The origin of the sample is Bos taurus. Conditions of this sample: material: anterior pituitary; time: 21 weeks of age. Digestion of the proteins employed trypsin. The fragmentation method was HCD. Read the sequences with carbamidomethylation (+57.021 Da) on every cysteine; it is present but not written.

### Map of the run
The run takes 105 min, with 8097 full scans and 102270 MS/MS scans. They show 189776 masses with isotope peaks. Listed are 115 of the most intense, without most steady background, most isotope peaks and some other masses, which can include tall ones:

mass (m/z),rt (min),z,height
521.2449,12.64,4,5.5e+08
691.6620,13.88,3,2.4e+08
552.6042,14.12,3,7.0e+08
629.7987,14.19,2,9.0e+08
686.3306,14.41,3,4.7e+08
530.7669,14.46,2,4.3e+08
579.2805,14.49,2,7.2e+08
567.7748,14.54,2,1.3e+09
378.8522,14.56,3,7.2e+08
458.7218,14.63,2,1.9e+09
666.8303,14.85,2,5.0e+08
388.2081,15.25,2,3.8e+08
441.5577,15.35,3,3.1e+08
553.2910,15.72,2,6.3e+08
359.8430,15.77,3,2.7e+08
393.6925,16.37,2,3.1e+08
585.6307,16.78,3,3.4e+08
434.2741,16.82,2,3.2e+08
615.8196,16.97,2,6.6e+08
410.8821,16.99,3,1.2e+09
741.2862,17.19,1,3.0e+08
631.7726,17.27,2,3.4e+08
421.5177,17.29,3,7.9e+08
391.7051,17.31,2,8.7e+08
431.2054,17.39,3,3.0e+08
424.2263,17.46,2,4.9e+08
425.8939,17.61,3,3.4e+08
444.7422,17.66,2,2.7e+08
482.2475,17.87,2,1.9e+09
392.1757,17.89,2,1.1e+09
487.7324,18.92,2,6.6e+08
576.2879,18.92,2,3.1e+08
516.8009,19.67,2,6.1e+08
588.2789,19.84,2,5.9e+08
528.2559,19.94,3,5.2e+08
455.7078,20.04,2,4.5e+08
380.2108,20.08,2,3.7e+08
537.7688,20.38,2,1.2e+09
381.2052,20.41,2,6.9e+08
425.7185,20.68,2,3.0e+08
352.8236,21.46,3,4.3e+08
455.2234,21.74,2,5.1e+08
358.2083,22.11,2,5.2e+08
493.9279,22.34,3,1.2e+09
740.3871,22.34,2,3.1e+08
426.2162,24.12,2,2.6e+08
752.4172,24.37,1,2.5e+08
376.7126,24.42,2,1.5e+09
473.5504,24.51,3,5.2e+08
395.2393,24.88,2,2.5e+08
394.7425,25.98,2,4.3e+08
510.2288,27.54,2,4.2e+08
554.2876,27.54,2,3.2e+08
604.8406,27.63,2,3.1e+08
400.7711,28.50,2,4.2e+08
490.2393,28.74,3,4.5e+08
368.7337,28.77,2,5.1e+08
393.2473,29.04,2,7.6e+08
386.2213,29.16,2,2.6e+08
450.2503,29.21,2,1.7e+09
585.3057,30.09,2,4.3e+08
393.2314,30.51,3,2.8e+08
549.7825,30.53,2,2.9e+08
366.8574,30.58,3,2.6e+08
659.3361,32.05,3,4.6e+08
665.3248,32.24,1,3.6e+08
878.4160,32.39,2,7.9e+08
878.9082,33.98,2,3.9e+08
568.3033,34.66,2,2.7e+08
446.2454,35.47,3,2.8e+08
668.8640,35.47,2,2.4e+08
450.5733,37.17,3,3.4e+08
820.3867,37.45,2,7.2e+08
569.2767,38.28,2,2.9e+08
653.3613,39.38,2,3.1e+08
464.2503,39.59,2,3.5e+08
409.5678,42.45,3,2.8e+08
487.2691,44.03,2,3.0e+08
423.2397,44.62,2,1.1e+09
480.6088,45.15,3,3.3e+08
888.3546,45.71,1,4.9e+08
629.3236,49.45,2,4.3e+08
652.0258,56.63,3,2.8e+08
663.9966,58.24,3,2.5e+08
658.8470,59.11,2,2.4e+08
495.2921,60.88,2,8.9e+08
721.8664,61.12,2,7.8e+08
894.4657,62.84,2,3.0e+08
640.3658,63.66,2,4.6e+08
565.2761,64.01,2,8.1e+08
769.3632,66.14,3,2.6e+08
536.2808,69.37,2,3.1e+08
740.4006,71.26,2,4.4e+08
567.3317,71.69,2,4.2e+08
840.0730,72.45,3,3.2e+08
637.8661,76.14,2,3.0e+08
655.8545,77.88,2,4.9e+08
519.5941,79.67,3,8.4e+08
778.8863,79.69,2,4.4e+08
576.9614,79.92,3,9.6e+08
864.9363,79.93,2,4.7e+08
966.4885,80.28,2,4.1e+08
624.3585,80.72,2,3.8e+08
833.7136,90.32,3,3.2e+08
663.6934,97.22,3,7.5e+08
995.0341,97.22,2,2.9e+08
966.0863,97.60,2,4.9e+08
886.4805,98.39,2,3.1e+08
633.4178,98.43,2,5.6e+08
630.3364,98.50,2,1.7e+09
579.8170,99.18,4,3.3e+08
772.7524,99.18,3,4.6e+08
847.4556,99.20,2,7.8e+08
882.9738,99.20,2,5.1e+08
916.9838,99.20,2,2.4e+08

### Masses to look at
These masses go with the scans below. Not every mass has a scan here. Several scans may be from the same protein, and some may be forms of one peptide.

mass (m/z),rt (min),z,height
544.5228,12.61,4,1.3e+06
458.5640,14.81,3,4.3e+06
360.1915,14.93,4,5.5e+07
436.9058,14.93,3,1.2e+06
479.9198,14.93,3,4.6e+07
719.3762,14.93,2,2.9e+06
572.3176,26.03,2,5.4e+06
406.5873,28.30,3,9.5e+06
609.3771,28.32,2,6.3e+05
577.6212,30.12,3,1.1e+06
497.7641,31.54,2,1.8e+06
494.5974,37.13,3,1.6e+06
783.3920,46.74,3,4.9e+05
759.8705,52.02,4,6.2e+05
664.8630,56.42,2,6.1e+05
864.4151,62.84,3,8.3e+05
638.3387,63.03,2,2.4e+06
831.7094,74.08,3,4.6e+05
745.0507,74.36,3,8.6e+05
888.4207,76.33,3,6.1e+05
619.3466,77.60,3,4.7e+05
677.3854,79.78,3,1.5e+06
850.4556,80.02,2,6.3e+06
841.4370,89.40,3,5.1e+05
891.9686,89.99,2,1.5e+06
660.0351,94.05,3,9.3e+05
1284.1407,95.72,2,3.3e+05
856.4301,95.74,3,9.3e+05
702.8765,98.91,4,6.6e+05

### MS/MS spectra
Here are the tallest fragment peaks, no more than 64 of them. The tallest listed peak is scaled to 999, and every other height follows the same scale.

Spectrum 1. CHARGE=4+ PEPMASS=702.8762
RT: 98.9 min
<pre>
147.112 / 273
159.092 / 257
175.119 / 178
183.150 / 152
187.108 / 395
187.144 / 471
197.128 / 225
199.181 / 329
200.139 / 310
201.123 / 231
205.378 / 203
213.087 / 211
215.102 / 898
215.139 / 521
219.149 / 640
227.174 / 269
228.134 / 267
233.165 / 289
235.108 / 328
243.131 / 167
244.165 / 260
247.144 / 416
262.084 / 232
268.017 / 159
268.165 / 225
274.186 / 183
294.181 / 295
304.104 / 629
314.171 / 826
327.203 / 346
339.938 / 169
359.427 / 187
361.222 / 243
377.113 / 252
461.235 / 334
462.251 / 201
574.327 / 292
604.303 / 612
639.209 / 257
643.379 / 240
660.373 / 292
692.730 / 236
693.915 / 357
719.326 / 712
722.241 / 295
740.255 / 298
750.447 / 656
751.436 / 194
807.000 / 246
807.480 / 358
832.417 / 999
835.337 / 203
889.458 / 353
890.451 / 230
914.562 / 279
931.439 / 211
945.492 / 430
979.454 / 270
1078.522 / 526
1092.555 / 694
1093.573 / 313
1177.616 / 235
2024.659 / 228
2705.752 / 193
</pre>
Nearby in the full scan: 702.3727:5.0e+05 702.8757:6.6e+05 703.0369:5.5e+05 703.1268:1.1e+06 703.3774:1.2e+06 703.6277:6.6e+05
Interpretation: TCDFDTLETLLLTASERPKPLLFK (90%)
From: UDP-glucose ceramide glucosyltransferase-like 1 (UGGT1, A0AAA9TE87)
Peak assignments:
y13^2+: 750.447
y12^2+: 693.915
b6: 740.255
y2: 294.181
b6-H2O: 722.241
y1: 147.112
b5: 639.209
b3: 377.113
y14^2+: 807.000
y11^2+: 643.379
b2: 262.084
b7-H2O: 835.337

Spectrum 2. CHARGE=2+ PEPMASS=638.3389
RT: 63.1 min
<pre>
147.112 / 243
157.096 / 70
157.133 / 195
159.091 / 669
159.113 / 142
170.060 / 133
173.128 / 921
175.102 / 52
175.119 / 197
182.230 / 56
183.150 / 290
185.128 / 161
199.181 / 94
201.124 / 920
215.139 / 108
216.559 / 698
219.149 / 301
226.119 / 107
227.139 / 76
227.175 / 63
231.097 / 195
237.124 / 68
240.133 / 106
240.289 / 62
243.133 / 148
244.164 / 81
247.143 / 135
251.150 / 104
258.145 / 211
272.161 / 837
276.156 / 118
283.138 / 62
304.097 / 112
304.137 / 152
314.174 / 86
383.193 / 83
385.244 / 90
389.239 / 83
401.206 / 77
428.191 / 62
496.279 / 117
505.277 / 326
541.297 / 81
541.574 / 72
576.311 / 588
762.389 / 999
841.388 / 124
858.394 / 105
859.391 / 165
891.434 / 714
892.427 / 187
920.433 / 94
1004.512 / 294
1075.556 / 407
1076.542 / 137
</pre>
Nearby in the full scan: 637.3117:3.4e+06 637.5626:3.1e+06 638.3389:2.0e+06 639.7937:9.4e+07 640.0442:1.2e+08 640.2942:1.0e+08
Interpretation: SLALEWASSGVR (99%)
From: Peroxisomal trans-2-enoyl-CoA reductase (PECR, A0AAA9TJG9)
Peak assignments:
y7: 762.389
a2: 173.128
b2: 201.124
b3: 272.161
y8: 891.434
Imm-W: 159.091
y6: 576.311
y10: 1075.556
y5: 505.277
y9: 1004.512
y1: 175.119
int(LA-CO): 157.133
int(LA): 185.128
int(LE): 243.133
b5-H2O: 496.279
int(LE-CO): 215.139
b4: 385.244
int(ALE): 314.174
a3: 244.164
int(GV): 157.096

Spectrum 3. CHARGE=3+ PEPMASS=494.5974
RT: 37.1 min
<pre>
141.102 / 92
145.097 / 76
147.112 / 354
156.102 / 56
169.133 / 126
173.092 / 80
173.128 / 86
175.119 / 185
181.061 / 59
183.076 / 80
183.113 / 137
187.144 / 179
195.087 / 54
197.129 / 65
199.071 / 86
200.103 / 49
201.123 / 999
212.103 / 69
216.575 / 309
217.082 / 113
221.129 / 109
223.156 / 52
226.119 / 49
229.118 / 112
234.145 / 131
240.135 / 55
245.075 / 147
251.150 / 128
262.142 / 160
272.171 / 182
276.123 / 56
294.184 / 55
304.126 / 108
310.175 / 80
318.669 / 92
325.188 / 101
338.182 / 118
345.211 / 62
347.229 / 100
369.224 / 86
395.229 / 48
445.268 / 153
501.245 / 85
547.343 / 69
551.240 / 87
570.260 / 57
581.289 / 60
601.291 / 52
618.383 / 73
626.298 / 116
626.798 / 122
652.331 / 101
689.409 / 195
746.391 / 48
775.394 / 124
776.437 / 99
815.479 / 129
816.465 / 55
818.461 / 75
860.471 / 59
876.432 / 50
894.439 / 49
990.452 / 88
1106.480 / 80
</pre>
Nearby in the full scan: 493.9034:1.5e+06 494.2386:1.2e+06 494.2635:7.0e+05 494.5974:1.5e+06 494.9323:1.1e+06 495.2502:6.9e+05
Interpretation: PVGHCLEAATVLSK (99%)
From: Pyruvate dehydrogenase E1 component subunit beta, mitochondrial (PDHB, P11966)
Peak assignments:
y1: 147.112
y7: 689.409
y2: 234.145
a2: 169.133
y3: 347.229
b5: 551.240
y8: 818.461
y6: 618.383
y5: 547.343
b2: 197.129
y7^2+: 345.211
b5^2+: 276.123

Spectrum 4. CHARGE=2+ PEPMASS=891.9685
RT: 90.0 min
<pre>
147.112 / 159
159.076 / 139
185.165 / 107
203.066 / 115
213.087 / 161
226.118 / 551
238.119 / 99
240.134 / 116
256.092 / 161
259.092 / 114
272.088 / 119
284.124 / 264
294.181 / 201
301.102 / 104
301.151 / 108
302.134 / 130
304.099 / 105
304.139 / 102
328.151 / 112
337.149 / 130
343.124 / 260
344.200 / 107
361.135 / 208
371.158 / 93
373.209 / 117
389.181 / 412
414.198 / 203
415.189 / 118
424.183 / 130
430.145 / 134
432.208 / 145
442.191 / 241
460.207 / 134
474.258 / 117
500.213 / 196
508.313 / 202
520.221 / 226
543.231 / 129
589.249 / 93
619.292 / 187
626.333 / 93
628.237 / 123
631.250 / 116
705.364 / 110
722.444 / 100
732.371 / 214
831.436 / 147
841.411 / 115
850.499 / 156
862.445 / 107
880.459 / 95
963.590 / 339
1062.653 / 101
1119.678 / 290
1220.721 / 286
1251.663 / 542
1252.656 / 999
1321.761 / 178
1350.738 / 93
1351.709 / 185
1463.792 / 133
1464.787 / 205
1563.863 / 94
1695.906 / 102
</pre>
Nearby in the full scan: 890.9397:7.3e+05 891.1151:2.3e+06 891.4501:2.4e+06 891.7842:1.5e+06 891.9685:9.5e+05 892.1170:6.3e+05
Interpretation: ETACTTGVLQTITLFK (99%)
From: Aspartyl aminopeptidase (DNPEP, Q2HJH1)
Peak assignments:
y8: 963.590
y10: 1119.678
y11: 1220.721
b3-H2O: 284.124
y13-NH3: 1464.787
y4: 508.313
y2: 294.181
y12: 1321.761
b2-H2O: 213.087
y1: 147.112
y7: 850.499
y13-H2O: 1463.792
b3: 302.134
y9: 1062.653
y6: 722.444

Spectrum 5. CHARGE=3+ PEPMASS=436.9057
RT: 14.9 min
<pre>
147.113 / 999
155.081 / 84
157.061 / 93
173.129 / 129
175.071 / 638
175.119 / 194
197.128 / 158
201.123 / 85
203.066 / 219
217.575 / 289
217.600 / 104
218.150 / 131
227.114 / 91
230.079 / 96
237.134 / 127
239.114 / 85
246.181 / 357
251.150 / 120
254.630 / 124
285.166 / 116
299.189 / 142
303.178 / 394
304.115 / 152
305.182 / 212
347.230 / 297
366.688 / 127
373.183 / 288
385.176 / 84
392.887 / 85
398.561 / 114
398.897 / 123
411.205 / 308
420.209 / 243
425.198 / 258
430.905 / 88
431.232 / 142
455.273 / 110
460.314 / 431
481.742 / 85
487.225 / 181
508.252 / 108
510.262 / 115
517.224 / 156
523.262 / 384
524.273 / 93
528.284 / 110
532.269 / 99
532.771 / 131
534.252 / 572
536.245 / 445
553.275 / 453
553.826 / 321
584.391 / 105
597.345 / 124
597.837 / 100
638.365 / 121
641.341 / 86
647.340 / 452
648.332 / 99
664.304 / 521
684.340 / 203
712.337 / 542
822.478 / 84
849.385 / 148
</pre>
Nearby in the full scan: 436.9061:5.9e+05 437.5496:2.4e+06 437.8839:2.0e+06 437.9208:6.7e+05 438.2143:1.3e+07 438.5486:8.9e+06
Interpretation: DSQRPGAHLTVK (99%)
From: Heterogeneous nuclear ribonucleoprotein A1 (HNRNPA1, P09867)
Peak assignments:
y1: 147.113
a2: 175.071
b7: 712.337
y4: 460.314
b10-H2O^2+: 523.262
y2: 246.181
y10^2+: 553.826
y3: 347.230
b8^2+: 425.198
b2: 203.066
a7: 684.340
b4: 487.225
b8: 849.385
y5^2+: 299.189
precursor-NH3^3+: 431.232
b10^2+ isotope: 532.771
int(TV-CO): 173.129
y11^2+: 597.345
y11^3+ isotope: 398.897
int(HL): 251.150
int(QR): 285.166
y11^3+: 398.561
b10^2+: 532.269
precursor-H2O^3+: 430.905
b9^2+: 481.742
int(TV): 201.123
y8: 822.478
int(PG): 155.081

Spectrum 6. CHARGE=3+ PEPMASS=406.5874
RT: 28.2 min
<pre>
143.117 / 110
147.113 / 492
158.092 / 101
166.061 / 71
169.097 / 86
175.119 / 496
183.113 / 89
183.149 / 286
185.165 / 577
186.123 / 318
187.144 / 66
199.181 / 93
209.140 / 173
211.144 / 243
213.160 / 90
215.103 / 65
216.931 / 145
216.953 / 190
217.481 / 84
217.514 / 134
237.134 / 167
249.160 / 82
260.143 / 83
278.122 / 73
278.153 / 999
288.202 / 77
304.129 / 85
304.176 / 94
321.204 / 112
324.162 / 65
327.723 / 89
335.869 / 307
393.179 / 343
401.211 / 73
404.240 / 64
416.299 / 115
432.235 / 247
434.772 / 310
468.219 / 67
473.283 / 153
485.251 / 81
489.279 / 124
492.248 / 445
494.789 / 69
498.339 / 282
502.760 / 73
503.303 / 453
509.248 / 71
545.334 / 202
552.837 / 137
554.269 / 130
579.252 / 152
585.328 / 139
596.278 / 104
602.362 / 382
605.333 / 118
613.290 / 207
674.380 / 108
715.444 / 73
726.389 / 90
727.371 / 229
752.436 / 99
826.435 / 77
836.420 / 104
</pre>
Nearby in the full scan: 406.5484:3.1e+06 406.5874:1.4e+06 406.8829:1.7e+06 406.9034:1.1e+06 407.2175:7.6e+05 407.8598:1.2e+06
Interpretation: LVHVDRPILR (99%)
From: Aspartyl aminopeptidase (DNPEP, Q2HJH1)
Peak assignments:
a2: 185.165
y1: 175.119
y8^2+: 503.303
y7^2+: 434.772
y8^3+: 335.869
y4: 498.339
y9^2+: 552.837
y1-NH3: 158.092
y6-NH3: 752.436
b2: 213.160
y5^2+: 327.723
y2: 288.202
y8-NH3^2+: 494.789

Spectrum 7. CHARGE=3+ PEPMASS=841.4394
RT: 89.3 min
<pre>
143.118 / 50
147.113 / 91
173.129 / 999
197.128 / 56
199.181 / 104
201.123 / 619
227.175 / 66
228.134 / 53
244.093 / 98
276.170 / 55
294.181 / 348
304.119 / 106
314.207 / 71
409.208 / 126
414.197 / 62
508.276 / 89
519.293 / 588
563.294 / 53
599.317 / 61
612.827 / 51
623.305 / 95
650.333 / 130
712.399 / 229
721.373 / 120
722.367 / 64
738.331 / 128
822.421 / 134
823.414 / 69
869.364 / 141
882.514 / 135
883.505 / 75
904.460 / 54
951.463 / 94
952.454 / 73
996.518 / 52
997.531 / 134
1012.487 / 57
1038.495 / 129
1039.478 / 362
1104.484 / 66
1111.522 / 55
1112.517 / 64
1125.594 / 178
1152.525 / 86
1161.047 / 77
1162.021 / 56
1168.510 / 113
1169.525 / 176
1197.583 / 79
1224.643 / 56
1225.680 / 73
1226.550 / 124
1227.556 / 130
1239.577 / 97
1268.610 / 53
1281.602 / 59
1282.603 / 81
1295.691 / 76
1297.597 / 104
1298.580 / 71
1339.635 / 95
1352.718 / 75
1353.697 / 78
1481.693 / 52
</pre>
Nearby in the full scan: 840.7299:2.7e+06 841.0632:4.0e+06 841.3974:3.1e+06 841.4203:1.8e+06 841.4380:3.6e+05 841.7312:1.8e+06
Interpretation: ATMNLALAGNILAAGQDAHCQLLR (90%)
From: Prolactin regulatory element-binding protein (PREB, A0AAA9RV38)
Peak assignments:
y12: 1339.635
y10: 1197.583
y8: 1012.487
y17^2+: 904.460
y11: 1268.610
y19^2+: 996.518
Probable co-eluting peptide: DVDRIIGLDQVAGMSETAMPGAFK [z=3] - y1 147.113, y2 294.181, y5 519.293, y6 650.333, b6 712.399, b9 997.531, y11 1169.525, b11 1224.643, y12 1226.550, b12 1295.691

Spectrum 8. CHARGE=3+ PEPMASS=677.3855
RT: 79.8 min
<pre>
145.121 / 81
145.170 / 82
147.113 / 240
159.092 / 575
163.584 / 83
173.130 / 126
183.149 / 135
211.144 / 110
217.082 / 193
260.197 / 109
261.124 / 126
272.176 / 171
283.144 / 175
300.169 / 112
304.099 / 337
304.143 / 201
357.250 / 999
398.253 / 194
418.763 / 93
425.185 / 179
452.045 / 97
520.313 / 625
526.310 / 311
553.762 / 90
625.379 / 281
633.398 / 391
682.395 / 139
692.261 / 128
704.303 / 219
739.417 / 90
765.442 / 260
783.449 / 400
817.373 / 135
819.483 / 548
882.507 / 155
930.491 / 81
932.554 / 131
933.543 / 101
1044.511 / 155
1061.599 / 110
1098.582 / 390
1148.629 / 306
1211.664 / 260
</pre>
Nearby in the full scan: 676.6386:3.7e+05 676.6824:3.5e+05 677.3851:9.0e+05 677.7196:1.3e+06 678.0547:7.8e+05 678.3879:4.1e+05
Interpretation: RLQQVGTVSELWIYPIK (99%)
From: Mitochondrial amidoxime reducing component 2 (MTARC2, Q1LZH1)
Peak assignments:
y3: 357.250
y4: 520.313
Imm-W: 159.092
y6: 819.483
b7: 783.449
y5: 633.398
b10: 1098.582
b4: 526.310
y9: 1148.629
b5: 625.379
b11: 1211.664
b7-H2O: 765.442
y1: 147.113
b3: 398.253
int(SE): 217.082
int(LW-CO): 272.176
b8: 882.507
b6: 682.395
int(PI-CO): 183.149
y7: 932.554
int(YP): 261.124
int(LW): 300.169
y8: 1061.599
int(PI): 211.144
y2: 260.197

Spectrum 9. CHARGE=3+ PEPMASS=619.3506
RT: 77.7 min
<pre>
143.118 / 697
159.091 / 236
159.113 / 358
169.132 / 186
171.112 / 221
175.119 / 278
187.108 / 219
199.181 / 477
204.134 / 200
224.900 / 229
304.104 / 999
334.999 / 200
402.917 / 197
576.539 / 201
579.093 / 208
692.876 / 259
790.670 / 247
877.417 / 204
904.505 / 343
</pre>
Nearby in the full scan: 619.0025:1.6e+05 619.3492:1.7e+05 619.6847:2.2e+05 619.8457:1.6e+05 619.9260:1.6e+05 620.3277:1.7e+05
Interpretation: no peptide assigned

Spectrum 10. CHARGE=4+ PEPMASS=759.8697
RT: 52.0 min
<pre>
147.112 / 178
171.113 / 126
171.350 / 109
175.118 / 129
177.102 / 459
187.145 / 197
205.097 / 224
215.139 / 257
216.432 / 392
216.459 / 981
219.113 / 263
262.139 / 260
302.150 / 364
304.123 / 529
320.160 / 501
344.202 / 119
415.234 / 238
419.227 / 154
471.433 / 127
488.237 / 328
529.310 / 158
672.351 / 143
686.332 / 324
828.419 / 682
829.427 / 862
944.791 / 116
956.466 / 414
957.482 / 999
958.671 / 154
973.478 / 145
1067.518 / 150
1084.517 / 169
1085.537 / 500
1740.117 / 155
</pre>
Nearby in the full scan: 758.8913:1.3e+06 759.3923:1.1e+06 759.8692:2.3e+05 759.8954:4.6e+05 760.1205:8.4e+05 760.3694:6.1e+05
Interpretation: no reliable match

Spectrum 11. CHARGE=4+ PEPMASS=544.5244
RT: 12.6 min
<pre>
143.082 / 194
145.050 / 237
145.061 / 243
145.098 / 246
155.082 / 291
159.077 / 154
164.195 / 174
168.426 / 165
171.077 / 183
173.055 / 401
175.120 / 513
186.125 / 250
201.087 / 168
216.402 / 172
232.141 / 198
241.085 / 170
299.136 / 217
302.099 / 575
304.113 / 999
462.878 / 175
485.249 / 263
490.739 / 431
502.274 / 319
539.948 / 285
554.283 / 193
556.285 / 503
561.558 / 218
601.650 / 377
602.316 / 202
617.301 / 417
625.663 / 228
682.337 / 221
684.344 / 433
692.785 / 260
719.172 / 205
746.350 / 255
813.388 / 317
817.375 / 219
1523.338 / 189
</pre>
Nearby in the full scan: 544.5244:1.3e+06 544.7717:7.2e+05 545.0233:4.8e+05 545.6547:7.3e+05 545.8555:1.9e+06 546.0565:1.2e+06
Interpretation: SGGPQEGLSRHTGPPGQSGRGR (65%)
From: spleen exonuclease (PLD4, A0AAA9RYQ6), if the peptide is right
Peak assignments:
y1: 175.120
b9: 813.388
b10^2+: 485.249
b2: 145.061
b4: 299.136
y2: 232.141

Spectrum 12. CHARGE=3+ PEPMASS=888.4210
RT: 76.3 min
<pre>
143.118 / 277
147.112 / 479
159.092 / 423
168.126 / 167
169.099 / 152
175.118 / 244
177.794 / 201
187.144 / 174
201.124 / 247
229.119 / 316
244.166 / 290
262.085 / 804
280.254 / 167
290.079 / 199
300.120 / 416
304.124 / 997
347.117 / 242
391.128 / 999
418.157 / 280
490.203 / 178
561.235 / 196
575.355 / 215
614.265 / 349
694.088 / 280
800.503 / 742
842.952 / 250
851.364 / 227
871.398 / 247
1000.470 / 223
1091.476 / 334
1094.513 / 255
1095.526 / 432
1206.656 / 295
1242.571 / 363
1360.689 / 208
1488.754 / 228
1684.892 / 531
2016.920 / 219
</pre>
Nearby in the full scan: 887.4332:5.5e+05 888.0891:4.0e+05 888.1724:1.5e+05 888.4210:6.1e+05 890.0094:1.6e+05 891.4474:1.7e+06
Interpretation: TCEVAAWCPVEDDTEVPKPAFLK picked at isotope +1 (90%)
From: P2X purinoceptor 4 (P2RX4, Q5E9U1)
Peak assignments:
b3: 391.128
b2: 262.085
y7: 800.503
y15: 1684.892
y1: 147.112
Imm-W: 159.092
b6-H2O: 614.265
int(EV): 229.119
int(AWC): 418.157
y15^2+: 842.952
int(EV-CO): 201.124
int(WC): 347.117
y13: 1488.754
y5: 575.355
int(CE): 290.079
b5: 561.235
b4: 490.203
int(PA): 169.099

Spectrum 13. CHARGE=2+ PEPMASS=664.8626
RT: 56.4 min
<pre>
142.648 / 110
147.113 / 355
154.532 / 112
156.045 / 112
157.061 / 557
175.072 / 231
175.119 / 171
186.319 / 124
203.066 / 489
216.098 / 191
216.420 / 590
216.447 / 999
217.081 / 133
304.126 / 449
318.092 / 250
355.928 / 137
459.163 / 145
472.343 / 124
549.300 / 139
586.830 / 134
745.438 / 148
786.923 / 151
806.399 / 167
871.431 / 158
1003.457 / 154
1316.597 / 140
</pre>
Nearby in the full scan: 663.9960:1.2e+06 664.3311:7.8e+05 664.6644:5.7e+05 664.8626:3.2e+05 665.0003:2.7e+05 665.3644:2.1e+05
Interpretation: unassigned

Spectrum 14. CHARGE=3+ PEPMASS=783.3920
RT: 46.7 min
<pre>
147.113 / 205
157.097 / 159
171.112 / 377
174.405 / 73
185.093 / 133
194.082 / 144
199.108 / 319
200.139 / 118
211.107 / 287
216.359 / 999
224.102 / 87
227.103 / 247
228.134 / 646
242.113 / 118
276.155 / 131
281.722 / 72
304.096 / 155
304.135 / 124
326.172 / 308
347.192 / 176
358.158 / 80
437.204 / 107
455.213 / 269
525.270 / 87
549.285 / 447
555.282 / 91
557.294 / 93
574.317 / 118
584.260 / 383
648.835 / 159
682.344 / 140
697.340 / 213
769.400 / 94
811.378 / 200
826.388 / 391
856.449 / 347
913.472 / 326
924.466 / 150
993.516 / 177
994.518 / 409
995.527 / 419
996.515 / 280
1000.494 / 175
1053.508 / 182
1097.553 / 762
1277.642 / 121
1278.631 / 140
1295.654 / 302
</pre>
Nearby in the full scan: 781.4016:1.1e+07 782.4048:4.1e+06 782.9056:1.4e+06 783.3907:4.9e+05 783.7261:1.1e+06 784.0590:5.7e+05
Interpretation: VQPEVEELEPTPSGPGQQVAEK (99%)
From: Synaptotagmin-5 (SYT5, A4IFJ2)
Peak assignments:
y11: 1097.553
b2: 228.134
y11^2+: 549.285
int(VA): 171.112
y8: 856.449
y9: 913.472
int(PT): 199.108
int(PEV): 326.172
y13: 1295.654
b2-NH3: 211.107
int(PEVE): 455.213
int(PE): 227.103
int(PEVEEL): 697.340
y1: 147.113
b7: 811.378
b9: 1053.508
y3: 347.192
y10: 1000.494
int(PS-CO): 157.097
b8: 924.466
b6: 682.344
y13-NH3: 1278.631
int(PS): 185.093
y2: 276.155
y13-H2O: 1277.642
y5: 574.317
a2: 200.139
int(PSG): 242.113
b4-NH3: 437.204
y15^2+: 769.400
y5-NH3: 557.294
int(PSG-H2O): 224.102
int(EVE): 358.158

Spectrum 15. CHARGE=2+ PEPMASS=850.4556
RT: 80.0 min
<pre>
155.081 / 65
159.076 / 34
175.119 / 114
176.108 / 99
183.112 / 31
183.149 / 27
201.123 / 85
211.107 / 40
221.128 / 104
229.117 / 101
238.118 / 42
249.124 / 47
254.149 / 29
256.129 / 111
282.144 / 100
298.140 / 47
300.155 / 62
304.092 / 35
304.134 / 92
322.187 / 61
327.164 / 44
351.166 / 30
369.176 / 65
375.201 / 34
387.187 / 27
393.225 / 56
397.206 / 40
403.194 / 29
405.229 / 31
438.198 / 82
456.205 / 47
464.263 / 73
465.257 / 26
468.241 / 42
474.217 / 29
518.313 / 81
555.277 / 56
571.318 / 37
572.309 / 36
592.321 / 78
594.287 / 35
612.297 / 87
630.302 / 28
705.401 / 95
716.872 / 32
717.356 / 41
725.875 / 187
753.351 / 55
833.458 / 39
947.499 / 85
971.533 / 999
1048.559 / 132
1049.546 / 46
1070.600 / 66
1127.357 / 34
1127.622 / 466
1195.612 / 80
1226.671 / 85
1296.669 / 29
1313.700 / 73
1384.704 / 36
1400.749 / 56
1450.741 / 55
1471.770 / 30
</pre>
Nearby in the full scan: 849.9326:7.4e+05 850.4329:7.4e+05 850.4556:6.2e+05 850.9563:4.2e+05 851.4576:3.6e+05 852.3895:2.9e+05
Interpretation: EVASSVGVPLQDLMVR (99%)
From: Aspartyl aminopeptidase (DNPEP, Q2HJH1)
Peak assignments:
y8: 971.533
y10: 1127.622
y1: 175.119
b2: 229.117
b3-H2O: 282.144
b7-H2O: 612.297
y11: 1226.671
a2: 201.123
y4: 518.313
y12: 1313.700
y9: 1070.600
b4-H2O: 369.176
b3: 300.155
y13: 1400.749
b6-H2O: 555.277
b5-H2O: 456.205
b11-H2O: 1049.546
b2-H2O: 211.107
int(AS): 159.076
y3: 405.229
y14: 1471.770
int(GVP): 254.149
b5: 474.217
b7: 630.302
b4: 387.187

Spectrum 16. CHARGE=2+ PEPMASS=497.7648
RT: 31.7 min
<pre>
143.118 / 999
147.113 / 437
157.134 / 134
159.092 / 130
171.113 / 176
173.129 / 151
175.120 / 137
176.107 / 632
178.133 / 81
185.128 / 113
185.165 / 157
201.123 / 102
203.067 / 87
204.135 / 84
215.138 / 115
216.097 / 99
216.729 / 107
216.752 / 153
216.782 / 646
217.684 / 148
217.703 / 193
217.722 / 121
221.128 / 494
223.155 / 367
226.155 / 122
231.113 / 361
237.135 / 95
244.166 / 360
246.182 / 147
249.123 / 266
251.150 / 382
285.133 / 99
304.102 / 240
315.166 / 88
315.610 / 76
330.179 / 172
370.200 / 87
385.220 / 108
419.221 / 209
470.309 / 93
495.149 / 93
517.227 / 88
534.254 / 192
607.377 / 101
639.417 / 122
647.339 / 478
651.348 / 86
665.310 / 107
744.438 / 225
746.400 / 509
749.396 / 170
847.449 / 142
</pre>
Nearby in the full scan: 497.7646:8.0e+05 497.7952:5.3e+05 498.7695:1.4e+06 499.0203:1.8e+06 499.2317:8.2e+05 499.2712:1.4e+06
Interpretation: FTVLDSQGK (99%)
From: UDP-glucose ceramide glucosyltransferase-like 1 (UGGT1, A0AAA9TE87)
Peak assignments:
y7: 746.400
a2: 221.128
y6: 647.339
y1: 147.113
b2-H2O: 231.113
b2: 249.123
y4: 419.221
y5: 534.254
b3-H2O: 330.179
y8: 847.449
y5-NH3: 517.227
y3-NH3: 315.166
y2: 204.135

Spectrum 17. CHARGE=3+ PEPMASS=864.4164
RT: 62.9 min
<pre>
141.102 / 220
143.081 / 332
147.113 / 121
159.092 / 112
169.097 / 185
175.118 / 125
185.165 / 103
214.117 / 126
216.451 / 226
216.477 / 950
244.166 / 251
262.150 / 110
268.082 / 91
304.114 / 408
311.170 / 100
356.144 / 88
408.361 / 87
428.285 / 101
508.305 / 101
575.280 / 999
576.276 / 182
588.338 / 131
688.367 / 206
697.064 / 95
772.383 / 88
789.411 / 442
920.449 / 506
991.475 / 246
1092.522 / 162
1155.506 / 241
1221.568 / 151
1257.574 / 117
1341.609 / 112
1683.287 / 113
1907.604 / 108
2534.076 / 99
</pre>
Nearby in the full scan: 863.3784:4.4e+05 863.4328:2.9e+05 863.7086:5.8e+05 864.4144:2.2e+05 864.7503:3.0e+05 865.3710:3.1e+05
Interpretation: IKDDGPSQNDSVIETAMTLPSESR picked at isotope +1 (90%)
From: Leucine-rich repeat-containing protein 40 (LRRC40, A0A3Q1MRT9)
Peak assignments:
y5: 575.280
y8: 920.449
y7: 789.411
int(SES): 304.114
y9: 991.475
y6: 688.367
y10: 1092.522
y11: 1221.568
y1: 175.118
y2: 262.150
y7-NH3: 772.383

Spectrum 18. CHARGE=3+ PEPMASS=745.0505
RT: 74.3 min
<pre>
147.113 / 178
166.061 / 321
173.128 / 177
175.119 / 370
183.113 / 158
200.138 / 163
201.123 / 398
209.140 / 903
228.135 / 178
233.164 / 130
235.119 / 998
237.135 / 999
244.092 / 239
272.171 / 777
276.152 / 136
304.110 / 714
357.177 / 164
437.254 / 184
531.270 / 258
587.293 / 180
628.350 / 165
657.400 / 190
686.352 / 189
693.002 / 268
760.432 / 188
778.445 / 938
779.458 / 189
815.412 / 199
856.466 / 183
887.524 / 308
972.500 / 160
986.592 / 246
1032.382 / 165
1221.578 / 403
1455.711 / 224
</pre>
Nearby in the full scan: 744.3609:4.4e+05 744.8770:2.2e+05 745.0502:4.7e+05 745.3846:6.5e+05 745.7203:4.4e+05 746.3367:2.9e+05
Interpretation: HVTVLLDPHSYDAVVWEPR (99%)
From: Prostacyclin synthase (PTGIS, Q29626)
Peak assignments:
b2: 237.135
int(PH): 235.119
b7: 778.445
a2: 209.140
y2: 272.171
y10: 1221.578
int(VT): 201.123
y1: 175.119
y12: 1455.711
y5: 686.352
b7-H2O: 760.432
b4: 437.254
y7: 856.466
y4: 587.293
int(VT-CO): 173.128
int(VT-H2O): 183.113

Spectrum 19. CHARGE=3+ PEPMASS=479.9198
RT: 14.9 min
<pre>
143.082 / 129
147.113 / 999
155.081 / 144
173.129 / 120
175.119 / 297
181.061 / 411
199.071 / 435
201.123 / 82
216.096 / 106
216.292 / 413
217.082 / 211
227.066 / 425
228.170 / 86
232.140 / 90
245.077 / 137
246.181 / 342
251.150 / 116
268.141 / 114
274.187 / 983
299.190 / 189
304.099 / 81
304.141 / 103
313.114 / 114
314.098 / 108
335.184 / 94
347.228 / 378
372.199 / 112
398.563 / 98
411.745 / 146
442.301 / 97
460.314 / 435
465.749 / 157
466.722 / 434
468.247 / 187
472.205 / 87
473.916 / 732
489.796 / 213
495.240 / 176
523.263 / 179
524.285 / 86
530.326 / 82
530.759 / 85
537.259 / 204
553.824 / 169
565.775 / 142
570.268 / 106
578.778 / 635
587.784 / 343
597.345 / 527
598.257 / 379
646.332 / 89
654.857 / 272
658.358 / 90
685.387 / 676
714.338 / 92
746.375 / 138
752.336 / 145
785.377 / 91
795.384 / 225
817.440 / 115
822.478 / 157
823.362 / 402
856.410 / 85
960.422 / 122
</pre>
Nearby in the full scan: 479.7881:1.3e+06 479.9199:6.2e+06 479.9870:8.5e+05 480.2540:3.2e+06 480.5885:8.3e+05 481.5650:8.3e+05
Against scan 5, the neutral mass is about 129.04 Da heavier. The two peak together, so the shorter may have broken off the longer in the ion source. Shared peaks include scan 5's y2, y3, y4, y5^2+, y8, y10^2+, y11^2+ and y11^3+.
Interpretation: EDSQRPGAHLTVK (99%)
From: Heterogeneous nuclear ribonucleoprotein A1 (HNRNPA1, P09867)
Peak assignments:
y1: 147.113
precursor-H2O^3+: 473.916
y11^2+: 597.345
y4: 460.314
b2-H2O: 227.066
b8-H2O: 823.362
b5-H2O: 598.257
y3: 347.228
b11-H2O^2+: 587.784
y2: 246.181
y12^2+: 654.857
y9^2+: 489.796
a2: 217.082
b10-H2O^2+: 537.259
y5^2+: 299.190
y10^2+: 553.824
y8: 822.478
y8^2+: 411.745
b7-H2O: 752.336
int(PG): 155.081
b2: 245.077
b9-H2O: 960.422
int(TV-CO): 173.129
int(HL): 251.150
int(SQR): 372.199
b3-H2O: 314.098
int(SQ): 216.096
y11^3+: 398.563
y4-H2O: 442.301
y2-H2O: 228.170
int(TV): 201.123

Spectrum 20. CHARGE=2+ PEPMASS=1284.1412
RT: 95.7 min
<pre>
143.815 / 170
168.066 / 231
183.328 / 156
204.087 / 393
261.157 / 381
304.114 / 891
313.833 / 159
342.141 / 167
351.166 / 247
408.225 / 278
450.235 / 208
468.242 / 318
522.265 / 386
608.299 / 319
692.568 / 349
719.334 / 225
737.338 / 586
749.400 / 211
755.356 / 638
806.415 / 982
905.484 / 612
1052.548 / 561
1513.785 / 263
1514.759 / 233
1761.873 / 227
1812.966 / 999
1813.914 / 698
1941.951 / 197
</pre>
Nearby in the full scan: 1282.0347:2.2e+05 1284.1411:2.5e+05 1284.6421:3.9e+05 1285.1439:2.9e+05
Interpretation: (-17.03)-QKVEGTEPTTSFNLFVGNLNFNK (99%)
From: Nucleolin (NCL, E1B8K6)
Peak assignments:
y7: 806.415
b7: 755.356
y8: 905.484
b7-H2O: 737.338
y9: 1052.548
y4: 522.265
y2: 261.157
b6-H2O: 608.299
b4: 468.242
y3: 408.225
y13: 1513.785
b16: 1761.873
y6: 749.400
b4-H2O: 450.235
y17: 1941.951

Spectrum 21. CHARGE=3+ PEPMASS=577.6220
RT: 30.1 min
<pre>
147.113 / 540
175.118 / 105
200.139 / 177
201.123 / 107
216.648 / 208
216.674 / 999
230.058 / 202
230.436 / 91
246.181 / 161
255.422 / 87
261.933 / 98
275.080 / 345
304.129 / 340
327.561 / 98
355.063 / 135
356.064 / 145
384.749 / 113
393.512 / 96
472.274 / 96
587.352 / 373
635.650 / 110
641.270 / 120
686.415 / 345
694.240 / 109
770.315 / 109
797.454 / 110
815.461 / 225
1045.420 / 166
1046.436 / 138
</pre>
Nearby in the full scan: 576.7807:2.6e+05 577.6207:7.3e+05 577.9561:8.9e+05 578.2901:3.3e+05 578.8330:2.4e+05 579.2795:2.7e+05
Interpretation: CNIRNEEEVNNLVK (90%)
From: Peroxisomal trans-2-enoyl-CoA reductase (PECR, A0AAA9TJG9)
Peak assignments:
y1: 147.113
y5: 587.352
y6: 686.415
b2: 275.080
y7: 815.461
y2: 246.181
y7-H2O: 797.454

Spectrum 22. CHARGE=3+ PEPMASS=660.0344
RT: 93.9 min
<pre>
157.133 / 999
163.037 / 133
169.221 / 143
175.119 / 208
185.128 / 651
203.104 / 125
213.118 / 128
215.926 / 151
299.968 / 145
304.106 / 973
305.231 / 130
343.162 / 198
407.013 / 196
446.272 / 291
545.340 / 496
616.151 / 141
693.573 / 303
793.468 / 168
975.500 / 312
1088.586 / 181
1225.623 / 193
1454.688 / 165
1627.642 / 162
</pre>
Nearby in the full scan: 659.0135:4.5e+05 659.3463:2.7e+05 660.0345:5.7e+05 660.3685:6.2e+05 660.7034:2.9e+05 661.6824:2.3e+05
Interpretation: AIVNELLHLGCNVVIASR (90%)
From: Peroxisomal trans-2-enoyl-CoA reductase (PECR, A0AAA9TJG9)
Peak assignments:
a2: 157.133
b2: 185.128
y5: 545.340
y9: 975.500
y4: 446.272
y1: 175.119
int(VNE): 343.162
y10: 1088.586

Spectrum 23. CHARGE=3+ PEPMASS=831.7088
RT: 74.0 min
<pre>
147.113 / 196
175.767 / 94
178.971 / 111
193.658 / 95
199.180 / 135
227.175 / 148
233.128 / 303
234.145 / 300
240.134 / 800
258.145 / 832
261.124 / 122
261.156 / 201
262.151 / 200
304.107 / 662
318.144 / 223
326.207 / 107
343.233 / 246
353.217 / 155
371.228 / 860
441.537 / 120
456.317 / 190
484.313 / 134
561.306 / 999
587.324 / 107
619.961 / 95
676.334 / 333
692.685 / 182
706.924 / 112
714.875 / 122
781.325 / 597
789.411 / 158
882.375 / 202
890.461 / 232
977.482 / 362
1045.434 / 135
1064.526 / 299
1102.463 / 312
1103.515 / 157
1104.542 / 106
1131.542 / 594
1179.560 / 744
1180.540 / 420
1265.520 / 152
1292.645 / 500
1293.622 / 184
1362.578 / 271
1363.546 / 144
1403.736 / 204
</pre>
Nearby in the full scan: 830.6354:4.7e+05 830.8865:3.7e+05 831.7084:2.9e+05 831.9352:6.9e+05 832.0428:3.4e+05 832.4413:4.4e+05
Interpretation: ELRDFNLDGAPYGYTPFCDSR (90%)
From: UDP-glucose ceramide glucosyltransferase-like 1 (UGGT1, A0AAA9TE87)
Peak assignments:
y6: 781.325
b10: 1131.542
y9: 1102.463
y11: 1362.578
y7: 882.375
y2: 262.151
y10: 1265.520
y8: 1045.434
Probable co-eluting peptide: GSLLIDSSTIDPMVSK [z=2] - y1 147.113, y2 234.145, b3 258.145, b4 371.228, b5 484.313, y5 561.306, y6 676.334, y7 789.411, y8 890.461, y10 1064.526, y11 1179.560, y12 1292.645

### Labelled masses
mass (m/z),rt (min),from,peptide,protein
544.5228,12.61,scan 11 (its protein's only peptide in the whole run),SGGPQEGLSRHTGPPGQSGRGR (uncertain),"PLD4, if the peptide is right (rests on one peptide)"
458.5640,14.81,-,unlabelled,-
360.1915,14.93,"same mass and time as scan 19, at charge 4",EDSQRPGAHLTVK,HNRNPA1
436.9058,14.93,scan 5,DSQRPGAHLTVK,HNRNPA1
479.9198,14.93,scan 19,EDSQRPGAHLTVK,HNRNPA1
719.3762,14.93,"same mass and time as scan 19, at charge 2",EDSQRPGAHLTVK,HNRNPA1
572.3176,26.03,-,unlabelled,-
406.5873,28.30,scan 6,LVHVDRPILR,DNPEP
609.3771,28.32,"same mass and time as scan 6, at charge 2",LVHVDRPILR,DNPEP
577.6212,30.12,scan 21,CNIRNEEEVNNLVK,PECR
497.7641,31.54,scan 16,FTVLDSQGK,UGGT1
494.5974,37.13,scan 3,PVGHCLEAATVLSK,PDHB
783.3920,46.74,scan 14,VQPEVEELEPTPSGPGQQVAEK,SYT5
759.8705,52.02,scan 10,unlabelled,-
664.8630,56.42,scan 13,unlabelled,-
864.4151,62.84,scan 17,IKDDGPSQNDSVIETAMTLPSESR picked at isotope +1,LRRC40
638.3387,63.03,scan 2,SLALEWASSGVR,PECR
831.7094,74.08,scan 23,ELRDFNLDGAPYGYTPFCDSR,UGGT1
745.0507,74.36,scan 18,HVTVLLDPHSYDAVVWEPR,PTGIS
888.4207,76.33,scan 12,TCEVAAWCPVEDDTEVPKPAFLK picked at isotope +1,P2RX4
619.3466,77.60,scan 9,unlabelled,-
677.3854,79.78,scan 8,RLQQVGTVSELWIYPIK,MTARC2
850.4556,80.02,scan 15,EVASSVGVPLQDLMVR,DNPEP
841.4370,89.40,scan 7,ATMNLALAGNILAAGQDAHCQLLR,PREB
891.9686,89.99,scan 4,ETACTTGVLQTITLFK,DNPEP
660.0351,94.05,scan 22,AIVNELLHLGCNVVIASR,PECR
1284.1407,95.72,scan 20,(-17.03)-QKVEGTEPTTSFNLFVGNLNFNK,NCL
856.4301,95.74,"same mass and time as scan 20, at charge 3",(-17.03)-QKVEGTEPTTSFNLFVGNLNFNK,NCL
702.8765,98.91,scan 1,TCDFDTLETLLLTASERPKPLLFK,UGGT1

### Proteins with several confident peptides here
- Scans 1, 16 and 23: 3 peptides of UDP-glucose ceramide glucosyltransferase-like 1 (UGGT1, A0AAA9TE87). These scans cover residues 158-181, 723-731 and 1380-1400 of its 1567 residues.
- Scans 2, 21 and 22: 3 peptides of Peroxisomal trans-2-enoyl-CoA reductase (PECR, A0AAA9TJG9). These scans cover residues 35-52, 81-94 and 206-217 of its 325 residues.
- Scans 4, 6 and 15: 3 peptides of Aspartyl aminopeptidase (DNPEP, Q2HJH1). These scans cover residues 150-159, 389-404 and 440-455 of its 471 residues.
- Scans 5 and 19: 2 peptides of Heterogeneous nuclear ribonucleoprotein A1 (HNRNPA1, P09867). These scans cover residues 93-105 of its 320 residues.